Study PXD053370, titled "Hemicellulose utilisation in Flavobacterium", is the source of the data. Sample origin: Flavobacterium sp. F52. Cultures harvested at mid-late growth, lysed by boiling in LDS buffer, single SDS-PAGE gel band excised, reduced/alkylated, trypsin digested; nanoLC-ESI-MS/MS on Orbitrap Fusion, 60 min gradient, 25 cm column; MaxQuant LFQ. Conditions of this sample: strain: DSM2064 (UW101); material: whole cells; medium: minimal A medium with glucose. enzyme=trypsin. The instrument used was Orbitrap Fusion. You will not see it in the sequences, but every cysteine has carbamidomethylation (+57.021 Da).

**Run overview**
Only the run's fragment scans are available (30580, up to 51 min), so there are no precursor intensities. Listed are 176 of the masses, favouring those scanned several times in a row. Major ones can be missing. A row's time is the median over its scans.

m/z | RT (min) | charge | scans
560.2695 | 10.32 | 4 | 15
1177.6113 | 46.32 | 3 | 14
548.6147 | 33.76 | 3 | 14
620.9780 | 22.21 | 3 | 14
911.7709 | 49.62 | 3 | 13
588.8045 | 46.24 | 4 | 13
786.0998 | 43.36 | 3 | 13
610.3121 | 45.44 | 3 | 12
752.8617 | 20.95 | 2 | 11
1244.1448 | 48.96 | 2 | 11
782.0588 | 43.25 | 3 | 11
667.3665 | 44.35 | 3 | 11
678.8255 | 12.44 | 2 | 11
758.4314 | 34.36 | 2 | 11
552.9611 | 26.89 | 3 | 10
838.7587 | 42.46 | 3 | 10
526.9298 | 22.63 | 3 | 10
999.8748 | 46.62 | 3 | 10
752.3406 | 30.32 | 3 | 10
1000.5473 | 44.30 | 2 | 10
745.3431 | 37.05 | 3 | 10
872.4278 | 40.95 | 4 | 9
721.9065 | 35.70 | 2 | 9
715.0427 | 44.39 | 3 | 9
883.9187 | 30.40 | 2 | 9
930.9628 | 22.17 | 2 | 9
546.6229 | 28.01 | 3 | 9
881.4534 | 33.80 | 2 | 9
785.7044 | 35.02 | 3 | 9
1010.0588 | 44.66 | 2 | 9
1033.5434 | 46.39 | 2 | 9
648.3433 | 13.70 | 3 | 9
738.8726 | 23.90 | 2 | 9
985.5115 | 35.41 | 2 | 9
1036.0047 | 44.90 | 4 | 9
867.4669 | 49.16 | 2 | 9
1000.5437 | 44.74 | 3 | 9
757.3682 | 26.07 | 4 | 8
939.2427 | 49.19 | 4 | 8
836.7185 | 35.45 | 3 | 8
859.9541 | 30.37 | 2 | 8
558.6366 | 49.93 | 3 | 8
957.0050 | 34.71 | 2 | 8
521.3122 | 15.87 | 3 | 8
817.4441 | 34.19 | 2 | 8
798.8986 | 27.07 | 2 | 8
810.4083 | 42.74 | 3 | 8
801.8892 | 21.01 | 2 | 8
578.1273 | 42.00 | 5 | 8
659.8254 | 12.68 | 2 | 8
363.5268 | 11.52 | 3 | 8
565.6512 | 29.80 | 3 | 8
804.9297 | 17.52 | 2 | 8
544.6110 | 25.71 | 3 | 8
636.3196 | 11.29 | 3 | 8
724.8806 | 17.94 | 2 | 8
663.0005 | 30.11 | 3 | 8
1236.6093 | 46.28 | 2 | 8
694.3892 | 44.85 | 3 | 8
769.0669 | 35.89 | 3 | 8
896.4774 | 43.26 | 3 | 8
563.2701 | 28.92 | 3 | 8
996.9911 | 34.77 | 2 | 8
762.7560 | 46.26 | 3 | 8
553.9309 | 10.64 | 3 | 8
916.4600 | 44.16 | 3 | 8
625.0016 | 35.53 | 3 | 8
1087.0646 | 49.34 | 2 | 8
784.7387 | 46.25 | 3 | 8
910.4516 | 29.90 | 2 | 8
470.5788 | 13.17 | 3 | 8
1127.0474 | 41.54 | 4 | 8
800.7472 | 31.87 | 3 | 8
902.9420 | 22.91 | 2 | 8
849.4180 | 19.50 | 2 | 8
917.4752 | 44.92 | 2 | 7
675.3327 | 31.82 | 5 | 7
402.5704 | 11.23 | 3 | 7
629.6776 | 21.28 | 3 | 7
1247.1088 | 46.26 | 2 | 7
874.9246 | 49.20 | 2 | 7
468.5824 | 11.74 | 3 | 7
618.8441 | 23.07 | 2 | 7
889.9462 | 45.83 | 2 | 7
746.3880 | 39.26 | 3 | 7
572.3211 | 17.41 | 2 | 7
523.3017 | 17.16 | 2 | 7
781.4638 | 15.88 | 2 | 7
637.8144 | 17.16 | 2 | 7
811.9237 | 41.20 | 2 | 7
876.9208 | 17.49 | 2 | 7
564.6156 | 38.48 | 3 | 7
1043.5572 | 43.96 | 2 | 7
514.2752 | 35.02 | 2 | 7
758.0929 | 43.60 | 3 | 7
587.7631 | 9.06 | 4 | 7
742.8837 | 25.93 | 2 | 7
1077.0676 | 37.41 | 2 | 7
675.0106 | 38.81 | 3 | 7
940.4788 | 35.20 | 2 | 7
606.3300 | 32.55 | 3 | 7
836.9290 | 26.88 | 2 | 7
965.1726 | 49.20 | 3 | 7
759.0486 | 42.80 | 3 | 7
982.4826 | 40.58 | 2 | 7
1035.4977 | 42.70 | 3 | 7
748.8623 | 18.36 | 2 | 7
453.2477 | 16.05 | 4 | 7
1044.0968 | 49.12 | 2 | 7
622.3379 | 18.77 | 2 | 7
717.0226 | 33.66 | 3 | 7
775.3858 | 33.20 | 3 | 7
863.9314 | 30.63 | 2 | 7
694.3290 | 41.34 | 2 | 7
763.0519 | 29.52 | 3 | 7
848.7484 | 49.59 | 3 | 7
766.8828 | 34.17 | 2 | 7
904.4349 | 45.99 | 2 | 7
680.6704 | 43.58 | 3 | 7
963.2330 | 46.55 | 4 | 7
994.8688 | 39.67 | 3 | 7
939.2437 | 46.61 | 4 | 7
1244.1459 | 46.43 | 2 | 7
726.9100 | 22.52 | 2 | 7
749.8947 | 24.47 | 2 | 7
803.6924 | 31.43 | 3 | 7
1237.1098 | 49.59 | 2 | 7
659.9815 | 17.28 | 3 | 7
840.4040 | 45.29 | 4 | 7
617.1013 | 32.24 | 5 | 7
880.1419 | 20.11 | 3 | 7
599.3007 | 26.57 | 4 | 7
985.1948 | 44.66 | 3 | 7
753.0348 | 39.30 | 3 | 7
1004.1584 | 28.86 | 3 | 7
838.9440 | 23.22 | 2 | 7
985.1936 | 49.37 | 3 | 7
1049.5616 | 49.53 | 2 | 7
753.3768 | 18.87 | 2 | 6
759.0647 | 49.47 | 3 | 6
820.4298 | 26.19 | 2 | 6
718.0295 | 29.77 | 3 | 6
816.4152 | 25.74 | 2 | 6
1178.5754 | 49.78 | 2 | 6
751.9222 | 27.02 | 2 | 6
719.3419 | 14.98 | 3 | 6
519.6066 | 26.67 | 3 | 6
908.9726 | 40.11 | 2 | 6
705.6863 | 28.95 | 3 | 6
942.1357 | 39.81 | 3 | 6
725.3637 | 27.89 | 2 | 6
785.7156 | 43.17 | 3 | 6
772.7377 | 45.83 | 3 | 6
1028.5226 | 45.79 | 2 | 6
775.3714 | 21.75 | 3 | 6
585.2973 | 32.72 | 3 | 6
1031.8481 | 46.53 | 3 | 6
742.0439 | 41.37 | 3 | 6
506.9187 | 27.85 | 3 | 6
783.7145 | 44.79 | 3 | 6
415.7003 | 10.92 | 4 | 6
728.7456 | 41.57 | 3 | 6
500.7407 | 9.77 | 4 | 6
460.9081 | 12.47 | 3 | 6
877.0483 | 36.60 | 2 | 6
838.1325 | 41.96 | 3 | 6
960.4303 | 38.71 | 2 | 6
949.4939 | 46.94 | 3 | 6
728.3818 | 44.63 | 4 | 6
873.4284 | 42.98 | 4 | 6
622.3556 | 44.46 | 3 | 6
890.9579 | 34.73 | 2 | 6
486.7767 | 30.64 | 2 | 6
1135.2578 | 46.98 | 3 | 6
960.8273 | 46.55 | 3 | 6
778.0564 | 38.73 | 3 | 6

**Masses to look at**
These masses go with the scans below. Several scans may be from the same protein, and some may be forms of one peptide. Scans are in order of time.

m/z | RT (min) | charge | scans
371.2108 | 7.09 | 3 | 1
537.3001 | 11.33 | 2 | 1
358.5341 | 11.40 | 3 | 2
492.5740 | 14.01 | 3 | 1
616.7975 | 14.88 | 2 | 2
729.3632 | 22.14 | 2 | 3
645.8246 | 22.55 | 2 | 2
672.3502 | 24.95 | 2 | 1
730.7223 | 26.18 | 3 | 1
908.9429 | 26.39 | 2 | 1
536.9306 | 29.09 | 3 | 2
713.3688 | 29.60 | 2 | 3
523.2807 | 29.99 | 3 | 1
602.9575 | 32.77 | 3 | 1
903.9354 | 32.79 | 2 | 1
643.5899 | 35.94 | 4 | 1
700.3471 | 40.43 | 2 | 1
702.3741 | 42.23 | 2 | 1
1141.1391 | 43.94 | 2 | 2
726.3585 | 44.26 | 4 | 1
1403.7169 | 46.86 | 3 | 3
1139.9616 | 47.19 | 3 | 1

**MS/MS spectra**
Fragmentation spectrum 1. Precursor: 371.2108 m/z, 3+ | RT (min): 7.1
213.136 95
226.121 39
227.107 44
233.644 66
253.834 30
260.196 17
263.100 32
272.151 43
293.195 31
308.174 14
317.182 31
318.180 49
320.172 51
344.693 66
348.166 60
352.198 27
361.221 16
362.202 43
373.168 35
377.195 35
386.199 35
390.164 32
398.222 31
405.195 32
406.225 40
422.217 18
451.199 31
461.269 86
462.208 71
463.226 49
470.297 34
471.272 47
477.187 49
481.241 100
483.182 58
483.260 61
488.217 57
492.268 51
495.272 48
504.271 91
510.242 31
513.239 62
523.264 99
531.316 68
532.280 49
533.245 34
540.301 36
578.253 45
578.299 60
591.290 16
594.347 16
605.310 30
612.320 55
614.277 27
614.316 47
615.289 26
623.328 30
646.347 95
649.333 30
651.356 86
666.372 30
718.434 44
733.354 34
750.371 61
Fragment matches:
y6+ 646.347
y4+ 461.269
b6+ 651.356
b4++ 233.644
b9++ 483.260
y9++ 492.268
y3+ 362.202
Putative peptide: KSLHGQVTNK
Reliability: probable
Other candidates: none in contention

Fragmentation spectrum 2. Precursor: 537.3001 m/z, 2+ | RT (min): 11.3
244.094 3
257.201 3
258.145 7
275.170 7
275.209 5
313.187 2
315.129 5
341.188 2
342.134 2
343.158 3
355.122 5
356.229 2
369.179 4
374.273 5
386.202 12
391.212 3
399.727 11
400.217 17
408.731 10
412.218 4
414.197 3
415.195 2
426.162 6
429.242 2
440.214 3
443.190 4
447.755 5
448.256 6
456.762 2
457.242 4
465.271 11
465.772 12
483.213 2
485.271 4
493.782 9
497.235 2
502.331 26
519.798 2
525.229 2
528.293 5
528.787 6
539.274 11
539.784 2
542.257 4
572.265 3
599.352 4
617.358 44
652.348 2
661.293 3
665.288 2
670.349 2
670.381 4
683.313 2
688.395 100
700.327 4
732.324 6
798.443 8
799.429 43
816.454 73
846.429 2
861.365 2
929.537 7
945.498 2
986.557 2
Fragment matches:
y7+ 688.395
y8+ 816.454
y6+ 617.358
y8-NH3+ 799.429
y5+ 502.331
y8-NH3++ 400.217
y9++ M+1 465.772
b4+ 386.202
y9++ 465.271
y8-H2O++ 399.727
y8++ 408.731
y10++ 493.782
y8-H2O+ 798.443
b3+ 258.145
y9+ 929.537
precursor-NH3++ 528.787
int. QAD 315.129
y3+ 374.273
y2+ 275.209
precursor-H2O++ 528.293
b5+ 457.242
y7-H2O+ 670.381
b4-NH3+ 369.179
y10-NH3++ 485.271
b8+ 700.327
y6-H2O+ 599.352
int. DGAV 343.158
b6+ 572.265
b5-NH3+ 440.214
y9-NH3++ 456.762
y10+ 986.557
int. GAVK 356.229
a5+ 429.242
int. LQA 313.187
Putative peptide: SGLQADGAVKK
Reliability: confident
Other candidates: none in contention
From: Heat shock protein Hsp90 (NU08_4368, A0A444VSM1, Flavobacterium anhuiense)

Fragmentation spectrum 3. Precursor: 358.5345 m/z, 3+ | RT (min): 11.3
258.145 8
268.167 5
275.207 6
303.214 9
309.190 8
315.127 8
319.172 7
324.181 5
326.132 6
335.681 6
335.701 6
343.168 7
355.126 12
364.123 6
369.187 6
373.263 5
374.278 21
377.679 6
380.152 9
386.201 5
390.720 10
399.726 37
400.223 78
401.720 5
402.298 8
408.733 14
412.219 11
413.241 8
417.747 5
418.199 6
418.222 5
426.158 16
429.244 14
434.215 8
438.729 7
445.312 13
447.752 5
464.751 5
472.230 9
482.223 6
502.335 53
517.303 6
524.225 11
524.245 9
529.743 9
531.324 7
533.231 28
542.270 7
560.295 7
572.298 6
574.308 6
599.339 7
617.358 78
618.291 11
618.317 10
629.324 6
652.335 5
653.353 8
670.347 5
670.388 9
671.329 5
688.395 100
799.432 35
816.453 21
Same neutral mass as scan 2, in a different charge state and at about the same time. The peaks in common include that scan's b4+, y2+, y3+, y5+, y6+, y7+, y8+ and y8++.
Fragment matches:
y7+ 688.395
y8-NH3++ 400.223
y6+ 617.358
y5+ 502.335
y8-H2O++ 399.726
y8-NH3+ 799.432
y3+ 374.278
y8+ 816.453
y8++ 408.733
y4+ 445.312
y7-H2O+ 670.388
int. QAD 315.127
b3+ 258.145
y6++ 309.190
y2+ 275.207
y7-H2O++ 335.701
b4+ 386.201
Putative peptide: SGLQADGAVKK
Reliability: confident
Other candidates: none in contention
From: Heat shock protein Hsp90 (NU08_4368, A0A444VSM1, Flavobacterium anhuiense)

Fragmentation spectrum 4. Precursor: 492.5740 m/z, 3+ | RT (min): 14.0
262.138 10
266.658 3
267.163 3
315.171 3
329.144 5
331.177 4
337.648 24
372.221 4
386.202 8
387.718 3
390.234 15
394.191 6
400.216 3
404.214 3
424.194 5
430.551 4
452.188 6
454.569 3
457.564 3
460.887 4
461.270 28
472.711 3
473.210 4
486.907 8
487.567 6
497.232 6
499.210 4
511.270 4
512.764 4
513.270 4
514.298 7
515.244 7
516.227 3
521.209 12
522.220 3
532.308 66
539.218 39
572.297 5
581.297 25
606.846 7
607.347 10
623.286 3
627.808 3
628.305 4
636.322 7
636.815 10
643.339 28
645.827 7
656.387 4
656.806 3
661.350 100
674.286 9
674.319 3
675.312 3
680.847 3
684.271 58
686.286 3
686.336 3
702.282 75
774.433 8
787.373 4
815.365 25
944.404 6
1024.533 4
Fragment matches:
y6+ 661.350
b6+ 702.282
y5+ 532.308
b6-H2O+ 684.271
b5+ 539.218
y6-H2O+ 643.339
y4+ 461.270
y10++ 581.297
b7+ 815.365
y3+ 390.234
b5-H2O+ 521.209
y11-NH3++ 636.815
y2+ 262.138
a6+ 674.286
int. AAKD 386.202
y7+ 774.433
y11-H2O++ 636.322
y5-H2O+ 514.298
b4+ 452.188
b8+ 944.404
a4+ 424.194
y10-H2O++ 572.297
y6++ 331.177
y9++ M+1 513.270
a7+ 787.373
y11+++ 430.551
y9++ 512.764
y3-H2O+ 372.221
y9+ 1024.533
y12++ 680.847
int. EAAK 400.216
y7++ 387.718
b8++ 472.711
y5++ 266.658
Putative peptide: DAQHSYIEAAKDK
Reliability: confident
Other candidates: none in contention
From: Heat shock protein Hsp90 (NU08_4368, A0A444VSM1, Flavobacterium anhuiense)

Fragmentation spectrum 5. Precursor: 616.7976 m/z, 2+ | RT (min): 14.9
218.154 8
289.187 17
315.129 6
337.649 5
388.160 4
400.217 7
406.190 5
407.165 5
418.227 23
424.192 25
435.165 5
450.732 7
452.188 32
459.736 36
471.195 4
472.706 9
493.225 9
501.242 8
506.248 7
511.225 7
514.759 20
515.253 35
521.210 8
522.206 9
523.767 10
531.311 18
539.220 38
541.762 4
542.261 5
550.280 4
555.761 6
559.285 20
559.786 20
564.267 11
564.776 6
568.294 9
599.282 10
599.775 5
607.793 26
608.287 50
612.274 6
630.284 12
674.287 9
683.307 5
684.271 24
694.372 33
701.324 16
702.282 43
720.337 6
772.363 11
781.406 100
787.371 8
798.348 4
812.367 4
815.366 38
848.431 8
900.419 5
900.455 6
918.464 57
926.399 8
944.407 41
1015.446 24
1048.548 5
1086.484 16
Relative to scan 4, this peptide measures about 243.12 Da lighter. Recurring here: that scan's b4+, b5+, b6+, b7+, b8+ and b8++. Shifted by that mass, divided by the ion's charge: that scan's y5+ to 289.187 (y3+ here), y6+ to 418.227 (y4+ here), y7+ to 531.311 (y5+ here), y9+ to 781.406 (y7+ here), y10++ to 459.736 (y8++ here).
Fragment matches:
y7+ 781.406
y8+ 918.464
precursor-NH3++ 608.287
b6+ 702.282
b8+ 944.407
b5+ 539.220
b7+ 815.366
y8++ 459.736
y9-NH3++ 515.253
y6+ 694.372
b4+ 452.188
precursor-H2O++ 607.793
a4+ 424.192
b9+ 1015.446
b6-H2O+ 684.271
y4+ 418.227
y10++ M+1 559.786
y10++ 559.285
y9-H2O++ 514.759
y5+ 531.311
y3+ 289.187
b10+ 1086.484
y9++ 523.767
b8++ 472.706
int. SYIE 493.225
a6+ 674.287
b8-H2O+ 926.399
b5-H2O+ 521.210
a7+ 787.371
int. HSYI 501.242
y4-H2O+ 400.217
y8-H2O++ 450.732
a5+ 511.225
b3+ 315.129
y8-H2O+ 900.455
b4-NH3+ 435.165
b7-NH3+ 798.348
int. HSY 388.160
y10-H2O++ 550.280
Putative peptide: DAQHSYIEAAK
Reliability: confident
Other candidates: none in contention
From: Heat shock protein Hsp90 (NU08_4368, A0A444VSM1, Flavobacterium anhuiense)

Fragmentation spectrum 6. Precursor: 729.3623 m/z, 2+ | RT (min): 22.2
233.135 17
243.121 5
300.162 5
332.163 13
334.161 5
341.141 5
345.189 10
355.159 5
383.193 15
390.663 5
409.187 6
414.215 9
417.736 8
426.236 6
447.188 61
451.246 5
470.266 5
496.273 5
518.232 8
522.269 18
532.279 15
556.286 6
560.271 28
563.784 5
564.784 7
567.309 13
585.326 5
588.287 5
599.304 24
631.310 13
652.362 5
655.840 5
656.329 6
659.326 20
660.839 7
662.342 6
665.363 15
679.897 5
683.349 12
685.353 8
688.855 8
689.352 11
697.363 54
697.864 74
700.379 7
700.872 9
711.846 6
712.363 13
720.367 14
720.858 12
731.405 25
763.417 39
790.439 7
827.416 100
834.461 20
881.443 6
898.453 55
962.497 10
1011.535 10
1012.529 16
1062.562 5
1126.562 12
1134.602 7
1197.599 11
Fragment matches:
y7+ 827.416
precursor-CH4SO++ M+1 697.864
b4+ 447.188
y8+ 898.453
precursor-CH4SO++ 697.363
y7-CH4SO+ 763.417
b5+ 560.271
y11++ 599.304
y5+ 659.326
y4+ 522.269
b4-CH4SO+ 383.193
a5+ 532.279
b6-CH4SO+ 567.309
b6+ 631.310
b3+ 332.163
y10+ 1126.562
y11+ 1197.599
y3-CH4SO+ 345.189
y9+ 1011.535
y7++ 414.215
y3+ 409.187
y10-CH4SO+ 1062.562
y10++ 563.784
y12++ 655.840
b5-CH4SO+ 496.273
Putative peptide: M[Oxidation]IADIAPAHISM[Oxidation]R
Reliability: confident
Other candidates: none in contention
From: 3-oxoacyl-[acyl-carrier-protein] synthase 2 (NU08_0742, A0A444W2Q0, Flavobacterium anhuiense)

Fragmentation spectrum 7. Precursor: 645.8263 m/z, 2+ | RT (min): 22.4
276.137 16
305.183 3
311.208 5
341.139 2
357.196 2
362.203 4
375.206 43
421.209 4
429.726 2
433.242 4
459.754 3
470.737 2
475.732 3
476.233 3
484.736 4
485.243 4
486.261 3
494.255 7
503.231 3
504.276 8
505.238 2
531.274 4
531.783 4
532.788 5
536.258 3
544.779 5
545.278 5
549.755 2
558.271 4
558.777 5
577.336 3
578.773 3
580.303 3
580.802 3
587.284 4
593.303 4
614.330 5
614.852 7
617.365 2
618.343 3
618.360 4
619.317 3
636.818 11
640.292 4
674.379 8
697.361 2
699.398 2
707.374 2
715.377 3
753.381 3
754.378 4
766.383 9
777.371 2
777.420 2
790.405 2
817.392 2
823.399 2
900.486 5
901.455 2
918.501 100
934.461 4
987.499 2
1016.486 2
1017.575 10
Fragment matches:
precursor-H2O++ 636.818
b6+ 766.383
y3+ 362.203
b5+ 619.317
y6-H2O+ 817.392
b8+ 1016.486
Putative peptide: LRADYFYSQK
Reliability: probable
Other candidates: none in contention

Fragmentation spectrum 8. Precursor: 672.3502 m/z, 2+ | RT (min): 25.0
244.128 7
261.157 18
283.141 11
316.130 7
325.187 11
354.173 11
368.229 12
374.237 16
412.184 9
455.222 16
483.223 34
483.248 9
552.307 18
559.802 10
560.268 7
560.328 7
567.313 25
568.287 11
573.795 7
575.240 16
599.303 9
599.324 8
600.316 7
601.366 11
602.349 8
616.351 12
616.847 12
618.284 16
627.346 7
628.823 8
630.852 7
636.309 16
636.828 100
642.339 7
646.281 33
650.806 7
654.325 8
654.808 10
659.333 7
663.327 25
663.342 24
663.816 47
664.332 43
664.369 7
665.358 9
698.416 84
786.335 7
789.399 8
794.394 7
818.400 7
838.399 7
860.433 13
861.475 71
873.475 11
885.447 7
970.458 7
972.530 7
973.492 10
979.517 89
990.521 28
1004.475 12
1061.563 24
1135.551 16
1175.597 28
Fragment matches:
y11++ 636.828
y6+ 698.416
y7+ 861.475
b5+ 483.223
b6+ 646.281
y8+ 990.521
y10+ 1175.597
precursor-H2O++ 663.342
y9+ 1061.563
y2+ 261.157
int. PNIIN 552.307
int. PNAEY 575.240
y3+ 374.237
a6+ 618.284
a5+ 455.222
y5+ 601.366
b3+ 283.141
int. PNI 325.187
b4+ 354.173
y8-NH3+ 973.492
y8-H2O+ 972.530
b9+ 970.458
y2-NH3+ 244.128
Putative peptide: APNAEYPNIINK
Reliability: confident
Other candidates: none in contention

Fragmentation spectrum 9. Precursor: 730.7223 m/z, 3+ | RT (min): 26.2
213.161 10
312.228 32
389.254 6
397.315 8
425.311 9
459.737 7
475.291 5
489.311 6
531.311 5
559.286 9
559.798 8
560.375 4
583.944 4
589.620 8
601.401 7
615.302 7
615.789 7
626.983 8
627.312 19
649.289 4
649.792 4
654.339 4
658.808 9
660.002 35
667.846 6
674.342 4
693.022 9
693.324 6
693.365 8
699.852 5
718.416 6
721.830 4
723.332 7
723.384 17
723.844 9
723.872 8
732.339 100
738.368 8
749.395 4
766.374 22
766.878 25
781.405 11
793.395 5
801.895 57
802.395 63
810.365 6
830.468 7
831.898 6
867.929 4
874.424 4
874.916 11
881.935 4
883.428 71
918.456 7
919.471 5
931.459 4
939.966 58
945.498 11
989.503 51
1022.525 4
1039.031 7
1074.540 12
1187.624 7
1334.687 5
Against scan 5, this peptide measures about 957.56 Da heavier. Recurring here: that scan's y5+, y7+, y8+, y8++ and y10++.
Fragment matches:
y16++ 883.428
y15++ M+1 802.395
y17++ 939.966
y15++ 801.895
y18++ 989.503
y18+++ 660.002
b3+ 312.228
y14++ M+1 766.878
y14++ 766.374
y7+ 781.405
y16-NH3++ 874.916
b2+ 213.161
y19+++ 693.022
y10++ 559.286
b4+ 425.311
y17+++ 626.983
a4+ 397.315
y8++ 459.737
y19++ 1039.031
y8+ 918.456
b8+ 830.468
int. VVLY 475.291
y5+ 531.311
y16-H2O++ 874.424
b19++ 1022.525
y17-NH3++ 931.459
Putative peptide: LVVLYAGNKDAQHSYIEAAK
Reliability: confident
Other candidates: none in contention
From: Heat shock protein Hsp90 (NU08_4368, A0A444VSM1, Flavobacterium anhuiense)

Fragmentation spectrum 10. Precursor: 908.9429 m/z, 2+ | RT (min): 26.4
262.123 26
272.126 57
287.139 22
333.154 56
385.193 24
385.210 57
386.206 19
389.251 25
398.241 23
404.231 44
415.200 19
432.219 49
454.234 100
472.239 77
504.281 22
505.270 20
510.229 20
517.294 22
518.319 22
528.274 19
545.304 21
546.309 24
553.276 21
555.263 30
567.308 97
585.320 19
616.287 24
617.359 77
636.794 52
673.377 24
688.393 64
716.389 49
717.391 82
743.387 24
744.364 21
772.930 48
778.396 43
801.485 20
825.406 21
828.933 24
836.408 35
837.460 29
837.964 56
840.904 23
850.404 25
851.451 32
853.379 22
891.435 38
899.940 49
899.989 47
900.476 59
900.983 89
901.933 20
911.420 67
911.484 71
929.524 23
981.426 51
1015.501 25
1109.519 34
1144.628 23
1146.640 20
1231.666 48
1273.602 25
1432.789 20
Fragment matches:
b3+ 333.154
y10++ 636.794
y8+ 981.426
b4+ 432.219
precursor-H2O++ 899.940
y13++ 778.396
y9+ 1109.519
y9++ 555.263
b5+ 545.304
y4+ 510.229
b4-NH3+ 415.200
b5-NH3+ 528.274
Putative peptide: FNAVIYKEENVYGDR
Reliability: confident
Other candidates: none in contention

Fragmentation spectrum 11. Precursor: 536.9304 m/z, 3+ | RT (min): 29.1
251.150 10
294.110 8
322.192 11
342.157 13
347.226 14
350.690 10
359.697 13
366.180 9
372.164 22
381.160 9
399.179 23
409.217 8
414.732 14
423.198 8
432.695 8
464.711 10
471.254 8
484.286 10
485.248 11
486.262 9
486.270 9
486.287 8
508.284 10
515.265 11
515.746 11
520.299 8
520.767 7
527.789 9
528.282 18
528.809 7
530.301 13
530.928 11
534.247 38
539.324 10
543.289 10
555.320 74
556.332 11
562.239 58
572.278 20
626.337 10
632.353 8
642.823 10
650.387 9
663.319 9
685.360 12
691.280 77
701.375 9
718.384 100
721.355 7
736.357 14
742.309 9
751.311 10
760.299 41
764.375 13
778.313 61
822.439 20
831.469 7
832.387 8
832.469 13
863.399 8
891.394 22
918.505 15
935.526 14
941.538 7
Fragment matches:
y6+ 718.384
b6+ 691.280
y5+ 555.320
b7+ 778.313
b5+ 562.239
b7-H2O+ 760.299
a5+ 534.247
b4+ 399.179
int. YAH 372.164
b8+ 891.394
y8+ 918.505
y13++ 736.357
y3+ 347.226
b3+ 342.157
y6++ 359.697
int. LYAH 485.248
y9-H2O++ 515.265
precursor-H2O+++ 530.928
y6-H2O++ 350.690
int. HL 251.150
y4+ 484.286
b4-H2O+ 381.160
int. AHLS 409.217
a8+ 863.399
y7+ 831.469
Putative peptide: HGFGYESLYAHLSK
Reliability: confident
Other candidates: none in contention
From: Peptidase family M23 (SAMN02927916_4599, A0ABY0M475, Flavobacterium anhuiense)

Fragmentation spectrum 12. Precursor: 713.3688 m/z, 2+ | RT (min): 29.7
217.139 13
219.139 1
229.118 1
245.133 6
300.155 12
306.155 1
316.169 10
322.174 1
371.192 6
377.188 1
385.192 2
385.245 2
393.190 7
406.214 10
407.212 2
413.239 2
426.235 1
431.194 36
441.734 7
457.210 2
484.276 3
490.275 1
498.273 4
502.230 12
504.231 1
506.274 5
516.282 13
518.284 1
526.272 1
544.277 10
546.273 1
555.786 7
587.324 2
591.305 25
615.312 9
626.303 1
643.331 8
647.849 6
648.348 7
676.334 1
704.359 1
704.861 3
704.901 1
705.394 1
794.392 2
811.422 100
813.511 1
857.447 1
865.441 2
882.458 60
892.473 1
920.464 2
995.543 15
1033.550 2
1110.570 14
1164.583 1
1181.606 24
Fragment matches:
y7+ 811.422
y8+ 882.458
b4+ 431.194
y11++ 591.305
y11+ 1181.606
y9+ 995.543
y10+ 1110.570
a2+ 217.139
a5+ 516.282
int. IAD 300.155
y7++ 406.214
b5+ 544.277
b3+ 316.169
b6+ 615.312
y5+ 643.331
y12++ M+1 648.348
y8++ 441.734
y10++ 555.786
y3+ 393.190
y12++ 647.849
b2+ 245.133
int. ADIA 371.192
y4+ 506.274
y9++ 498.273
precursor-NH3++ 704.861
b9+ 920.464
int. IADI 413.239
y8-NH3+ 865.441
b10+ 1033.550
y7-NH3+ 794.392
a6+ 587.324
precursor-H2O++ 704.359
y11-NH3+ 1164.583
y2+ 306.155
a9+ 892.473
int. DI 229.118
b5-H2O+ 526.272
Putative peptide: MIADIAPAHISMR
Reliability: confident
Other candidates: none in contention
From: 3-oxoacyl-[acyl-carrier-protein] synthase 2 (NU08_0742, A0A444W2Q0, Flavobacterium anhuiense)

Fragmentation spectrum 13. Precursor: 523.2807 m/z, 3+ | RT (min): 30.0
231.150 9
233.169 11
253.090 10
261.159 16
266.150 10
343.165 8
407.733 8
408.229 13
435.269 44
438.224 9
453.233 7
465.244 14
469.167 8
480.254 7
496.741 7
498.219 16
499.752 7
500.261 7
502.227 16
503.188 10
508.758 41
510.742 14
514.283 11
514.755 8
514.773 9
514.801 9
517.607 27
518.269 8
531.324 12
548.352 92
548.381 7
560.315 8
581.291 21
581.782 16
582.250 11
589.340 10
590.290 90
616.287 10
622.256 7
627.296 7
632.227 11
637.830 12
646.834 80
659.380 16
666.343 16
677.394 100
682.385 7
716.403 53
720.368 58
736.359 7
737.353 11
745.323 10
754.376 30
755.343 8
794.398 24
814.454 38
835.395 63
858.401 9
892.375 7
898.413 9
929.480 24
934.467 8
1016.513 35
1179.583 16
Fragment matches:
y5+ 677.394
y4+ 548.352
y9++ 590.290
y10++ 646.834
y11++ 720.368
y3+ 435.269
y8++ 508.758
y6+ 814.454
y8+ 1016.513
b6+ 754.376
precursor-NH3+++ 517.607
y7+ 929.480
y9-H2O++ 581.291
y9+ 1179.583
int. FL 261.159
b8-NH3++ 502.227
y9-NH3++ 581.782
y5-H2O+ 659.380
y7++ 465.244
b8++ 510.742
y4-NH3+ 531.324
y10-H2O++ 637.830
b6-NH3+ 737.353
int. YSDH 503.188
int. DH 253.090
int. SDHE 469.167
y6++ 407.733
y8-H2O++ 499.752
b6-H2O+ 736.359
Putative peptide: KFLYSDHEIFLR
Reliability: confident
Other candidates: none in contention
From: Heat shock protein Hsp90 (NU08_4368, A0A444VSM1, Flavobacterium anhuiense)

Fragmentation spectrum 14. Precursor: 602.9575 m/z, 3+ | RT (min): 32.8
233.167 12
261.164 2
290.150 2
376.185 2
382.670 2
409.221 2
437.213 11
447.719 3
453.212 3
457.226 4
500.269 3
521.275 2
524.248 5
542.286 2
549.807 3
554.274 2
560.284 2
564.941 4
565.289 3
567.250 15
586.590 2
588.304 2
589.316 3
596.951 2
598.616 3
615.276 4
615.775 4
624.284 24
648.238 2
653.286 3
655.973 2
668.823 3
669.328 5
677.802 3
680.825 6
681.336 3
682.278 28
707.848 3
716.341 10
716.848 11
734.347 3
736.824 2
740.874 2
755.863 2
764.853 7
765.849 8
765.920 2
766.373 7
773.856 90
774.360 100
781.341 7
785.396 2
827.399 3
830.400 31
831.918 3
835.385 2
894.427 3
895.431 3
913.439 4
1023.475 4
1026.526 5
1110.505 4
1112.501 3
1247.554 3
Fragment matches:
y13++ M+1 774.360
y13++ 773.856
y14++ 830.400
y5+ 682.278
y10++ 624.284
y4+ 567.250
a2+ 233.167
int. DAIH 437.213
y12++ M+1 716.848
y12++ 716.341
y13-H2O++ 764.853
y6+ 781.341
y11++ 680.825
b9+ 1026.526
b12-NH3++ 669.328
b8++ 457.226
y10-NH3++ 615.775
y9+ 1110.505
y10-H2O++ 615.276
y8+ 1023.475
b8+ 913.439
y10+ 1247.554
y7++ 447.719
b8-H2O+ 895.431
y3+ 453.212
y7+ 894.427
b12-H2O++ 668.823
b3+ 376.185
int. AIHS 409.221
b2+ 261.164
precursor-H2O+++ 596.951
y2+ 290.150
y6-NH3++ 382.670
Putative peptide: FIDAIHSELVDNYDR
Reliability: confident
Other candidates: none in contention

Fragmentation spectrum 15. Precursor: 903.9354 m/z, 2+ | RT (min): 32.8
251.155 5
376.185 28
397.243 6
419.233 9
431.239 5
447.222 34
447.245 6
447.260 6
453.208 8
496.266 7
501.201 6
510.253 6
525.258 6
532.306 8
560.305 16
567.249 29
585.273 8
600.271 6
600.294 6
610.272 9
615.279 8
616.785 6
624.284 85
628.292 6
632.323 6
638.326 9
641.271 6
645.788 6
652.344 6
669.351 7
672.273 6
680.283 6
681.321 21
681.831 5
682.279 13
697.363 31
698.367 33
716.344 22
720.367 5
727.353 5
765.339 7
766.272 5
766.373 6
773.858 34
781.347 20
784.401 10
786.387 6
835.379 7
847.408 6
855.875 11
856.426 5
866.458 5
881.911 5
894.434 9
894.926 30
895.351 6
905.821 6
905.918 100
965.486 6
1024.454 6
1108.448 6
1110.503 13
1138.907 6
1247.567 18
Same neutral mass as scan 14, in a different charge state and at about the same time. The peaks in common include that scan's y5+, y6+, y7+, y9+, y10+, y10++, y12++ and y13++.
Fragment matches:
y10++ 624.284
y13++ 773.858
b4+ 447.222
b6+ 697.363
precursor-H2O++ 894.926
y4+ 567.249
b3+ 376.185
y12++ 716.344
y6+ 781.347
y10+ 1247.567
b5+ 560.305
y9+ 1110.503
y5+ 682.279
b7+ 784.401
y7+ 894.434
y3+ 453.208
y10-H2O++ 615.279
y13-NH3++ 765.339
Putative peptide: FIDAIHSELVDNYDR
Reliability: confident
Other candidates: none in contention

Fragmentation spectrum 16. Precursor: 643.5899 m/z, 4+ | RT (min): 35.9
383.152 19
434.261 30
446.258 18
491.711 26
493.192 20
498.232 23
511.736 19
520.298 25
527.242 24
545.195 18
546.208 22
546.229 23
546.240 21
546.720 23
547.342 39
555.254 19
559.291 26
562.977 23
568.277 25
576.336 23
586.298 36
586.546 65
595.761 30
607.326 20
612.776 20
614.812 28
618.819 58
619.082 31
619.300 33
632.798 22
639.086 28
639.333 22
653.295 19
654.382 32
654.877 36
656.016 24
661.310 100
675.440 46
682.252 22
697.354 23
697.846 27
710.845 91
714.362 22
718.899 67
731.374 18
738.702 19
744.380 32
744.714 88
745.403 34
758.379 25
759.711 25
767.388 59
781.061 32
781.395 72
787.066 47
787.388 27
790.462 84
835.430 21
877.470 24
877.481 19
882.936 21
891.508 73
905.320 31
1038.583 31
Fragment matches:
b11++ 661.310
b12++ 710.845
y7+ 790.462
y8+ 891.508
y13++ 718.899
b13++ 767.388
y21++++ 618.819
y20+++ 787.066
y6+ 675.440
y5+ 547.342
y19+++ 744.380
y12++ 654.382
y9+ 1038.583
y4+ 434.261
precursor-H2O++++ 639.086
b13-H2O++ 758.379
b9++ 568.277
y15+++ 562.977
y10++ 576.336
b10++ 632.798
precursor-NH3++++ 639.333
b15-NH3++ 882.936
b5+ 607.326
b8++ 511.736
y8++ 446.258
int. HEYD 545.195
Putative peptide: VIQHEYDHIEGVLFTDKISSLK
Reliability: confident
Other candidates: none in contention

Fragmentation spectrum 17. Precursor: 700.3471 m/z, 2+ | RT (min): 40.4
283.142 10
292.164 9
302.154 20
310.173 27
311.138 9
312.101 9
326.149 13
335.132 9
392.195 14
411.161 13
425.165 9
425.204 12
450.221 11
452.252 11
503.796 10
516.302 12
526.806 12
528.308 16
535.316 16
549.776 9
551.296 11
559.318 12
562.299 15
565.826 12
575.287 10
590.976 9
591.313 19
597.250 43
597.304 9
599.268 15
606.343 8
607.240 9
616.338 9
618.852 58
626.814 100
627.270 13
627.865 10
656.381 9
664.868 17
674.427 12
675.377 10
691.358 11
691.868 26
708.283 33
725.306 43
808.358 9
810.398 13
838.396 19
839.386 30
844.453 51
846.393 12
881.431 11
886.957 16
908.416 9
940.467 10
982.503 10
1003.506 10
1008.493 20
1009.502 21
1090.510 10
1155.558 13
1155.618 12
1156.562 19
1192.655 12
Fragment matches:
y11++ 626.814
y6+ 725.306
y5+ 597.250
y6-NH3+ 708.283
y2+ 310.173
y9+ M+1 1009.502
y9+ 1008.493
y7+ 838.396
b5+ 562.299
b3+ 392.195
y10+ 1155.558
y3+ 425.204
b6+ 675.377
b10+ 1090.510
y2-H2O+ 292.164
Putative peptide: FPFGLIQGDDYK
Reliability: confident
Other candidates: none in contention

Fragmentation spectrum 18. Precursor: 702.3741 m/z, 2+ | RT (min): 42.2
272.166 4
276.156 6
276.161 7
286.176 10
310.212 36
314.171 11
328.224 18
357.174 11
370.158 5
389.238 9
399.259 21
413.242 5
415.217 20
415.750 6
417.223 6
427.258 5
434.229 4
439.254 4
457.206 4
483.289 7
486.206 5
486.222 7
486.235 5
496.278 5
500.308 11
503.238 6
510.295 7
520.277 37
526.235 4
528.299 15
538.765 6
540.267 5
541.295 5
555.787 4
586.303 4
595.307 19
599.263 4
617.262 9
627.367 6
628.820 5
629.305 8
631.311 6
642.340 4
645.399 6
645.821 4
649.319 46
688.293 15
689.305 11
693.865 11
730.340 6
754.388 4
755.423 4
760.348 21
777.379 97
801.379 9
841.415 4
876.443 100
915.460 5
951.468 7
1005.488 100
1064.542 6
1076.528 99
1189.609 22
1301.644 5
Fragment matches:
y8+ 1005.488
y7+ 876.443
y9+ 1076.528
y6+ 777.379
y5+ 649.319
y4+ 520.277
b3-H2O+ 310.212
y10+ 1189.609
y6-NH3+ 760.348
b4+ 399.259
int. TLAE 415.217
y10++ 595.307
b3+ 328.224
b5+ 528.299
int. EVQ 357.174
a5+ 500.308
int. LAE 314.171
precursor-NH3++ 693.865
int. TLA 286.176
y3+ 389.238
b5-H2O+ 510.295
y2+ 276.156
y9++ 538.765
b6+ 627.367
y5-H2O+ 631.311
y10-H2O++ 586.303
b7+ 755.423
Putative peptide: LTLAEVQEMIEK
Reliability: confident
Other candidates: none in contention

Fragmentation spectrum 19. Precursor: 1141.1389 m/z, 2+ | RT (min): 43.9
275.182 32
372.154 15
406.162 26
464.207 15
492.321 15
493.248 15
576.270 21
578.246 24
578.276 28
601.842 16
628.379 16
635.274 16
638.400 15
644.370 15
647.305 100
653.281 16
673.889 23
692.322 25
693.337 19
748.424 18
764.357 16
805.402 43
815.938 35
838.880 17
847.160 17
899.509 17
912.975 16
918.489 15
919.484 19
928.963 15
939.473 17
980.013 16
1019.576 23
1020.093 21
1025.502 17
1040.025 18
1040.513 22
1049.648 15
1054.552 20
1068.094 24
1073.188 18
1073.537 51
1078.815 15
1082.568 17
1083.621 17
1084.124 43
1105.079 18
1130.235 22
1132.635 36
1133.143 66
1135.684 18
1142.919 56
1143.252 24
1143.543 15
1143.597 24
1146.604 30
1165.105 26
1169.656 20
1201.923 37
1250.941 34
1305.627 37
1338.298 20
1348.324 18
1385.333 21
Fragment matches:
precursor-NH3++ M+1 1133.143
y19++ M+1 1084.124
b7+ 805.402
precursor-NH3++ 1132.635
b10+ 1146.604
b6+ 692.322
b19++ 1068.094
y18++ 1019.576
y12-NH3++ 673.889
y10+ 1135.684
y19++ 1083.621
y5+ 638.400
b8+ 918.489
b4+ 464.207
Putative peptide: DKGYEVLLLDSPIISHLIQK
Reliability: probable
Other candidates: none in contention
From: Heat shock protein Hsp90 (NU08_4368, A0A444VSM1, Flavobacterium anhuiense)

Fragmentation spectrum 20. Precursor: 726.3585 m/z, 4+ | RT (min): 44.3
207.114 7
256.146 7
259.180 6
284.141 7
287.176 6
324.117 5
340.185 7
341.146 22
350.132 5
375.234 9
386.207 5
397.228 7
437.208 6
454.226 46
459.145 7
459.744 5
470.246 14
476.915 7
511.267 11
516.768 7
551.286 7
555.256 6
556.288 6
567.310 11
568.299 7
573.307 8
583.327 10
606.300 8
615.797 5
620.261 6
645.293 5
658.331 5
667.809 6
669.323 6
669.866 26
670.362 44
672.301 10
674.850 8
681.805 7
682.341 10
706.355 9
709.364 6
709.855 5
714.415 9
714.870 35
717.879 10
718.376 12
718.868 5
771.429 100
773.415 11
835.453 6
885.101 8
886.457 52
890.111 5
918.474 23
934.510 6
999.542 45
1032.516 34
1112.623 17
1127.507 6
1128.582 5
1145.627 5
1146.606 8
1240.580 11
Fragment matches:
y13++ 771.429
y6+ 670.362
y12++ 714.870
y9+ 1032.516
y8+ 918.474
y4+ 470.246
y15+++ 567.310
int. PWLN 511.267
y5+ 583.327
b12-H2O++ 672.301
y12-NH3++ 706.355
y10++ 573.307
y12+++ 476.915
int. PW 284.141
a2+ 207.114
int. PW-CO 256.146
int. DNDN 459.145
y9++ 516.768
b3+ 350.132
y7++ 386.207
y8++ 459.744
y10-NH3+ 1128.582
int. PWLNF 658.331
y23+++ 890.111
Putative peptide: SFDNDNLIHFSAIPWLNFTSISHAR
Reliability: confident
Other candidates: none in contention

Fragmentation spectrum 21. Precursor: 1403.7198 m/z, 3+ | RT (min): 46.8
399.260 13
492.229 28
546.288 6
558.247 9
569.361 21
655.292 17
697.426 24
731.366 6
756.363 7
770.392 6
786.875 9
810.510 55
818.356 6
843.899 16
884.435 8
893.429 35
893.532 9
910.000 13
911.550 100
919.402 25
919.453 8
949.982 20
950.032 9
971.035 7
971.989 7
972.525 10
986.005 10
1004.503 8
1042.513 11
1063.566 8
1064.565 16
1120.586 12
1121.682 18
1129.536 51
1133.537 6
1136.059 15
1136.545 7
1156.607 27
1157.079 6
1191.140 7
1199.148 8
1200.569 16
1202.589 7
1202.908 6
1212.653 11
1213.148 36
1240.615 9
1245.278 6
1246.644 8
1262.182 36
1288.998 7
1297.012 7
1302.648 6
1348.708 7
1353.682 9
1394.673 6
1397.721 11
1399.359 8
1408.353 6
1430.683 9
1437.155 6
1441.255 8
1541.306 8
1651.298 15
Fragment matches:
b10+ 911.550
b9+ 810.510
y9+ 1129.536
y17++ 893.429
y4+ 492.229
y7+ 919.402
b8+ 697.426
b6+ 569.361
y18++ 949.982
b12+ 1121.682
y5+ 655.292
y10+ 1200.569
y16++ 843.899
b4+ 399.260
precursor-H2O+++ 1397.721
y20++ 1042.513
b10-H2O+ 893.532
y17-H2O++ 884.435
y6+ 818.356
Putative peptide: VVVTGLGALTPIGNNIQEYWNALVN[Deamidated]GVSGAAPITYYDTEK
Reliability: likely
Other candidates: none in contention
From: 3-oxoacyl-[acyl-carrier-protein] synthase 2 (NU08_0742, A0A444W2Q0, Flavobacterium anhuiense), if the peptide is right

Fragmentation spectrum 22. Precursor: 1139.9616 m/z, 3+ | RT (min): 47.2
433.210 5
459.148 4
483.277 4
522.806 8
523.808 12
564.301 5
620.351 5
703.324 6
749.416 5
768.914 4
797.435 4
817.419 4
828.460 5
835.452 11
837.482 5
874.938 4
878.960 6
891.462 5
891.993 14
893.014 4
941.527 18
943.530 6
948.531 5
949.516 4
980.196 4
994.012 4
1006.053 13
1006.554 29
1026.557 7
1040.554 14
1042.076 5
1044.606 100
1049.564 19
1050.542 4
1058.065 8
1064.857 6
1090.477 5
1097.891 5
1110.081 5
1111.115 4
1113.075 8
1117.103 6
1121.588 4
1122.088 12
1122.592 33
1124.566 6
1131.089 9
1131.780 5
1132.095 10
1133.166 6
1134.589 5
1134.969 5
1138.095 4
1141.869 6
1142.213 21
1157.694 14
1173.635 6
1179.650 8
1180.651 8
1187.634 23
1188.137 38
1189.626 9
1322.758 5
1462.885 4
Fragment matches:
y10+ 1044.606
b21++ M+1 1188.137
b20-NH3++ 1122.592
b18++ M+1 1006.554
b21++ 1187.634
b19++ 1049.564
b17++ 941.527
b19-H2O++ 1040.554
b16++ 891.993
y11+ 1157.694
b18++ 1006.053
b20-H2O++ 1122.088
b15++ 835.452
b20++ 1131.089
y10++ 522.806
b11++ 620.351
y14++ 768.914
y21-H2O++ 1138.095
Putative peptide: IILNSEVDKINSTLEIVESYLPPATIATFVK
Reliability: probable
Other candidates: none in contention

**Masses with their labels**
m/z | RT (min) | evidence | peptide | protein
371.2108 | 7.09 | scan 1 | KSLHGQVTNK | -
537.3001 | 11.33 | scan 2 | SGLQADGAVKK | Heat shock protein Hsp90 (A0A444VSM1)
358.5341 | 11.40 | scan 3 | SGLQADGAVKK | Heat shock protein Hsp90 (A0A444VSM1)
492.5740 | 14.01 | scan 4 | DAQHSYIEAAKDK | Heat shock protein Hsp90 (A0A444VSM1)
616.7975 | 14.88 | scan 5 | DAQHSYIEAAK | Heat shock protein Hsp90 (A0A444VSM1)
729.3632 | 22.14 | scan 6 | M[Oxidation]IADIAPAHISM[Oxidation]R | 3-oxoacyl-[acyl-carrier-protein] synthase 2 (A0A444W2Q0)
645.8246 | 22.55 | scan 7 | LRADYFYSQK | -
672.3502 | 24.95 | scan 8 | APNAEYPNIINK | -
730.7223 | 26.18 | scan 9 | LVVLYAGNKDAQHSYIEAAK | Heat shock protein Hsp90 (A0A444VSM1)
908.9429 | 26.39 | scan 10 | FNAVIYKEENVYGDR | -
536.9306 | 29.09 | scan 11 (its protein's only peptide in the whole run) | HGFGYESLYAHLSK | Peptidase family M23 (A0ABY0M475) (rests on one peptide)
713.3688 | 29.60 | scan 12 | MIADIAPAHISMR | 3-oxoacyl-[acyl-carrier-protein] synthase 2 (A0A444W2Q0)
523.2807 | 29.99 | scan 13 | KFLYSDHEIFLR | Heat shock protein Hsp90 (A0A444VSM1)
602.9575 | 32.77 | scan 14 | FIDAIHSELVDNYDR | -
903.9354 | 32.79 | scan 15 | FIDAIHSELVDNYDR | -
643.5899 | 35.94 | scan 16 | VIQHEYDHIEGVLFTDKISSLK | -
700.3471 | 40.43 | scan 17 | FPFGLIQGDDYK | -
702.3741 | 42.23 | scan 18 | LTLAEVQEMIEK | -
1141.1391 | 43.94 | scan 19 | DKGYEVLLLDSPIISHLIQK | Heat shock protein Hsp90 (A0A444VSM1)
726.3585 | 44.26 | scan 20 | SFDNDNLIHFSAIPWLNFTSISHAR | -
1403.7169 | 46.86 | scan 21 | VVVTGLGALTPIGNNIQEYWNALVN[Deamidated]GVSGAAPITYYDTEK (uncertain) | 3-oxoacyl-[acyl-carrier-protein] synthase 2 (A0A444W2Q0), if the peptide is right
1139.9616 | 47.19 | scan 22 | IILNSEVDKINSTLEIVESYLPPATIATFVK | -

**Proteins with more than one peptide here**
- Scans 2, 3, 4, 5, 9, 13 and 19: 6 peptides of Heat shock protein Hsp90 (NU08_4368, A0A444VSM1, Flavobacterium anhuiense). These scans cover residues 31-42, 351-361 and 444-483 of its 639 residues.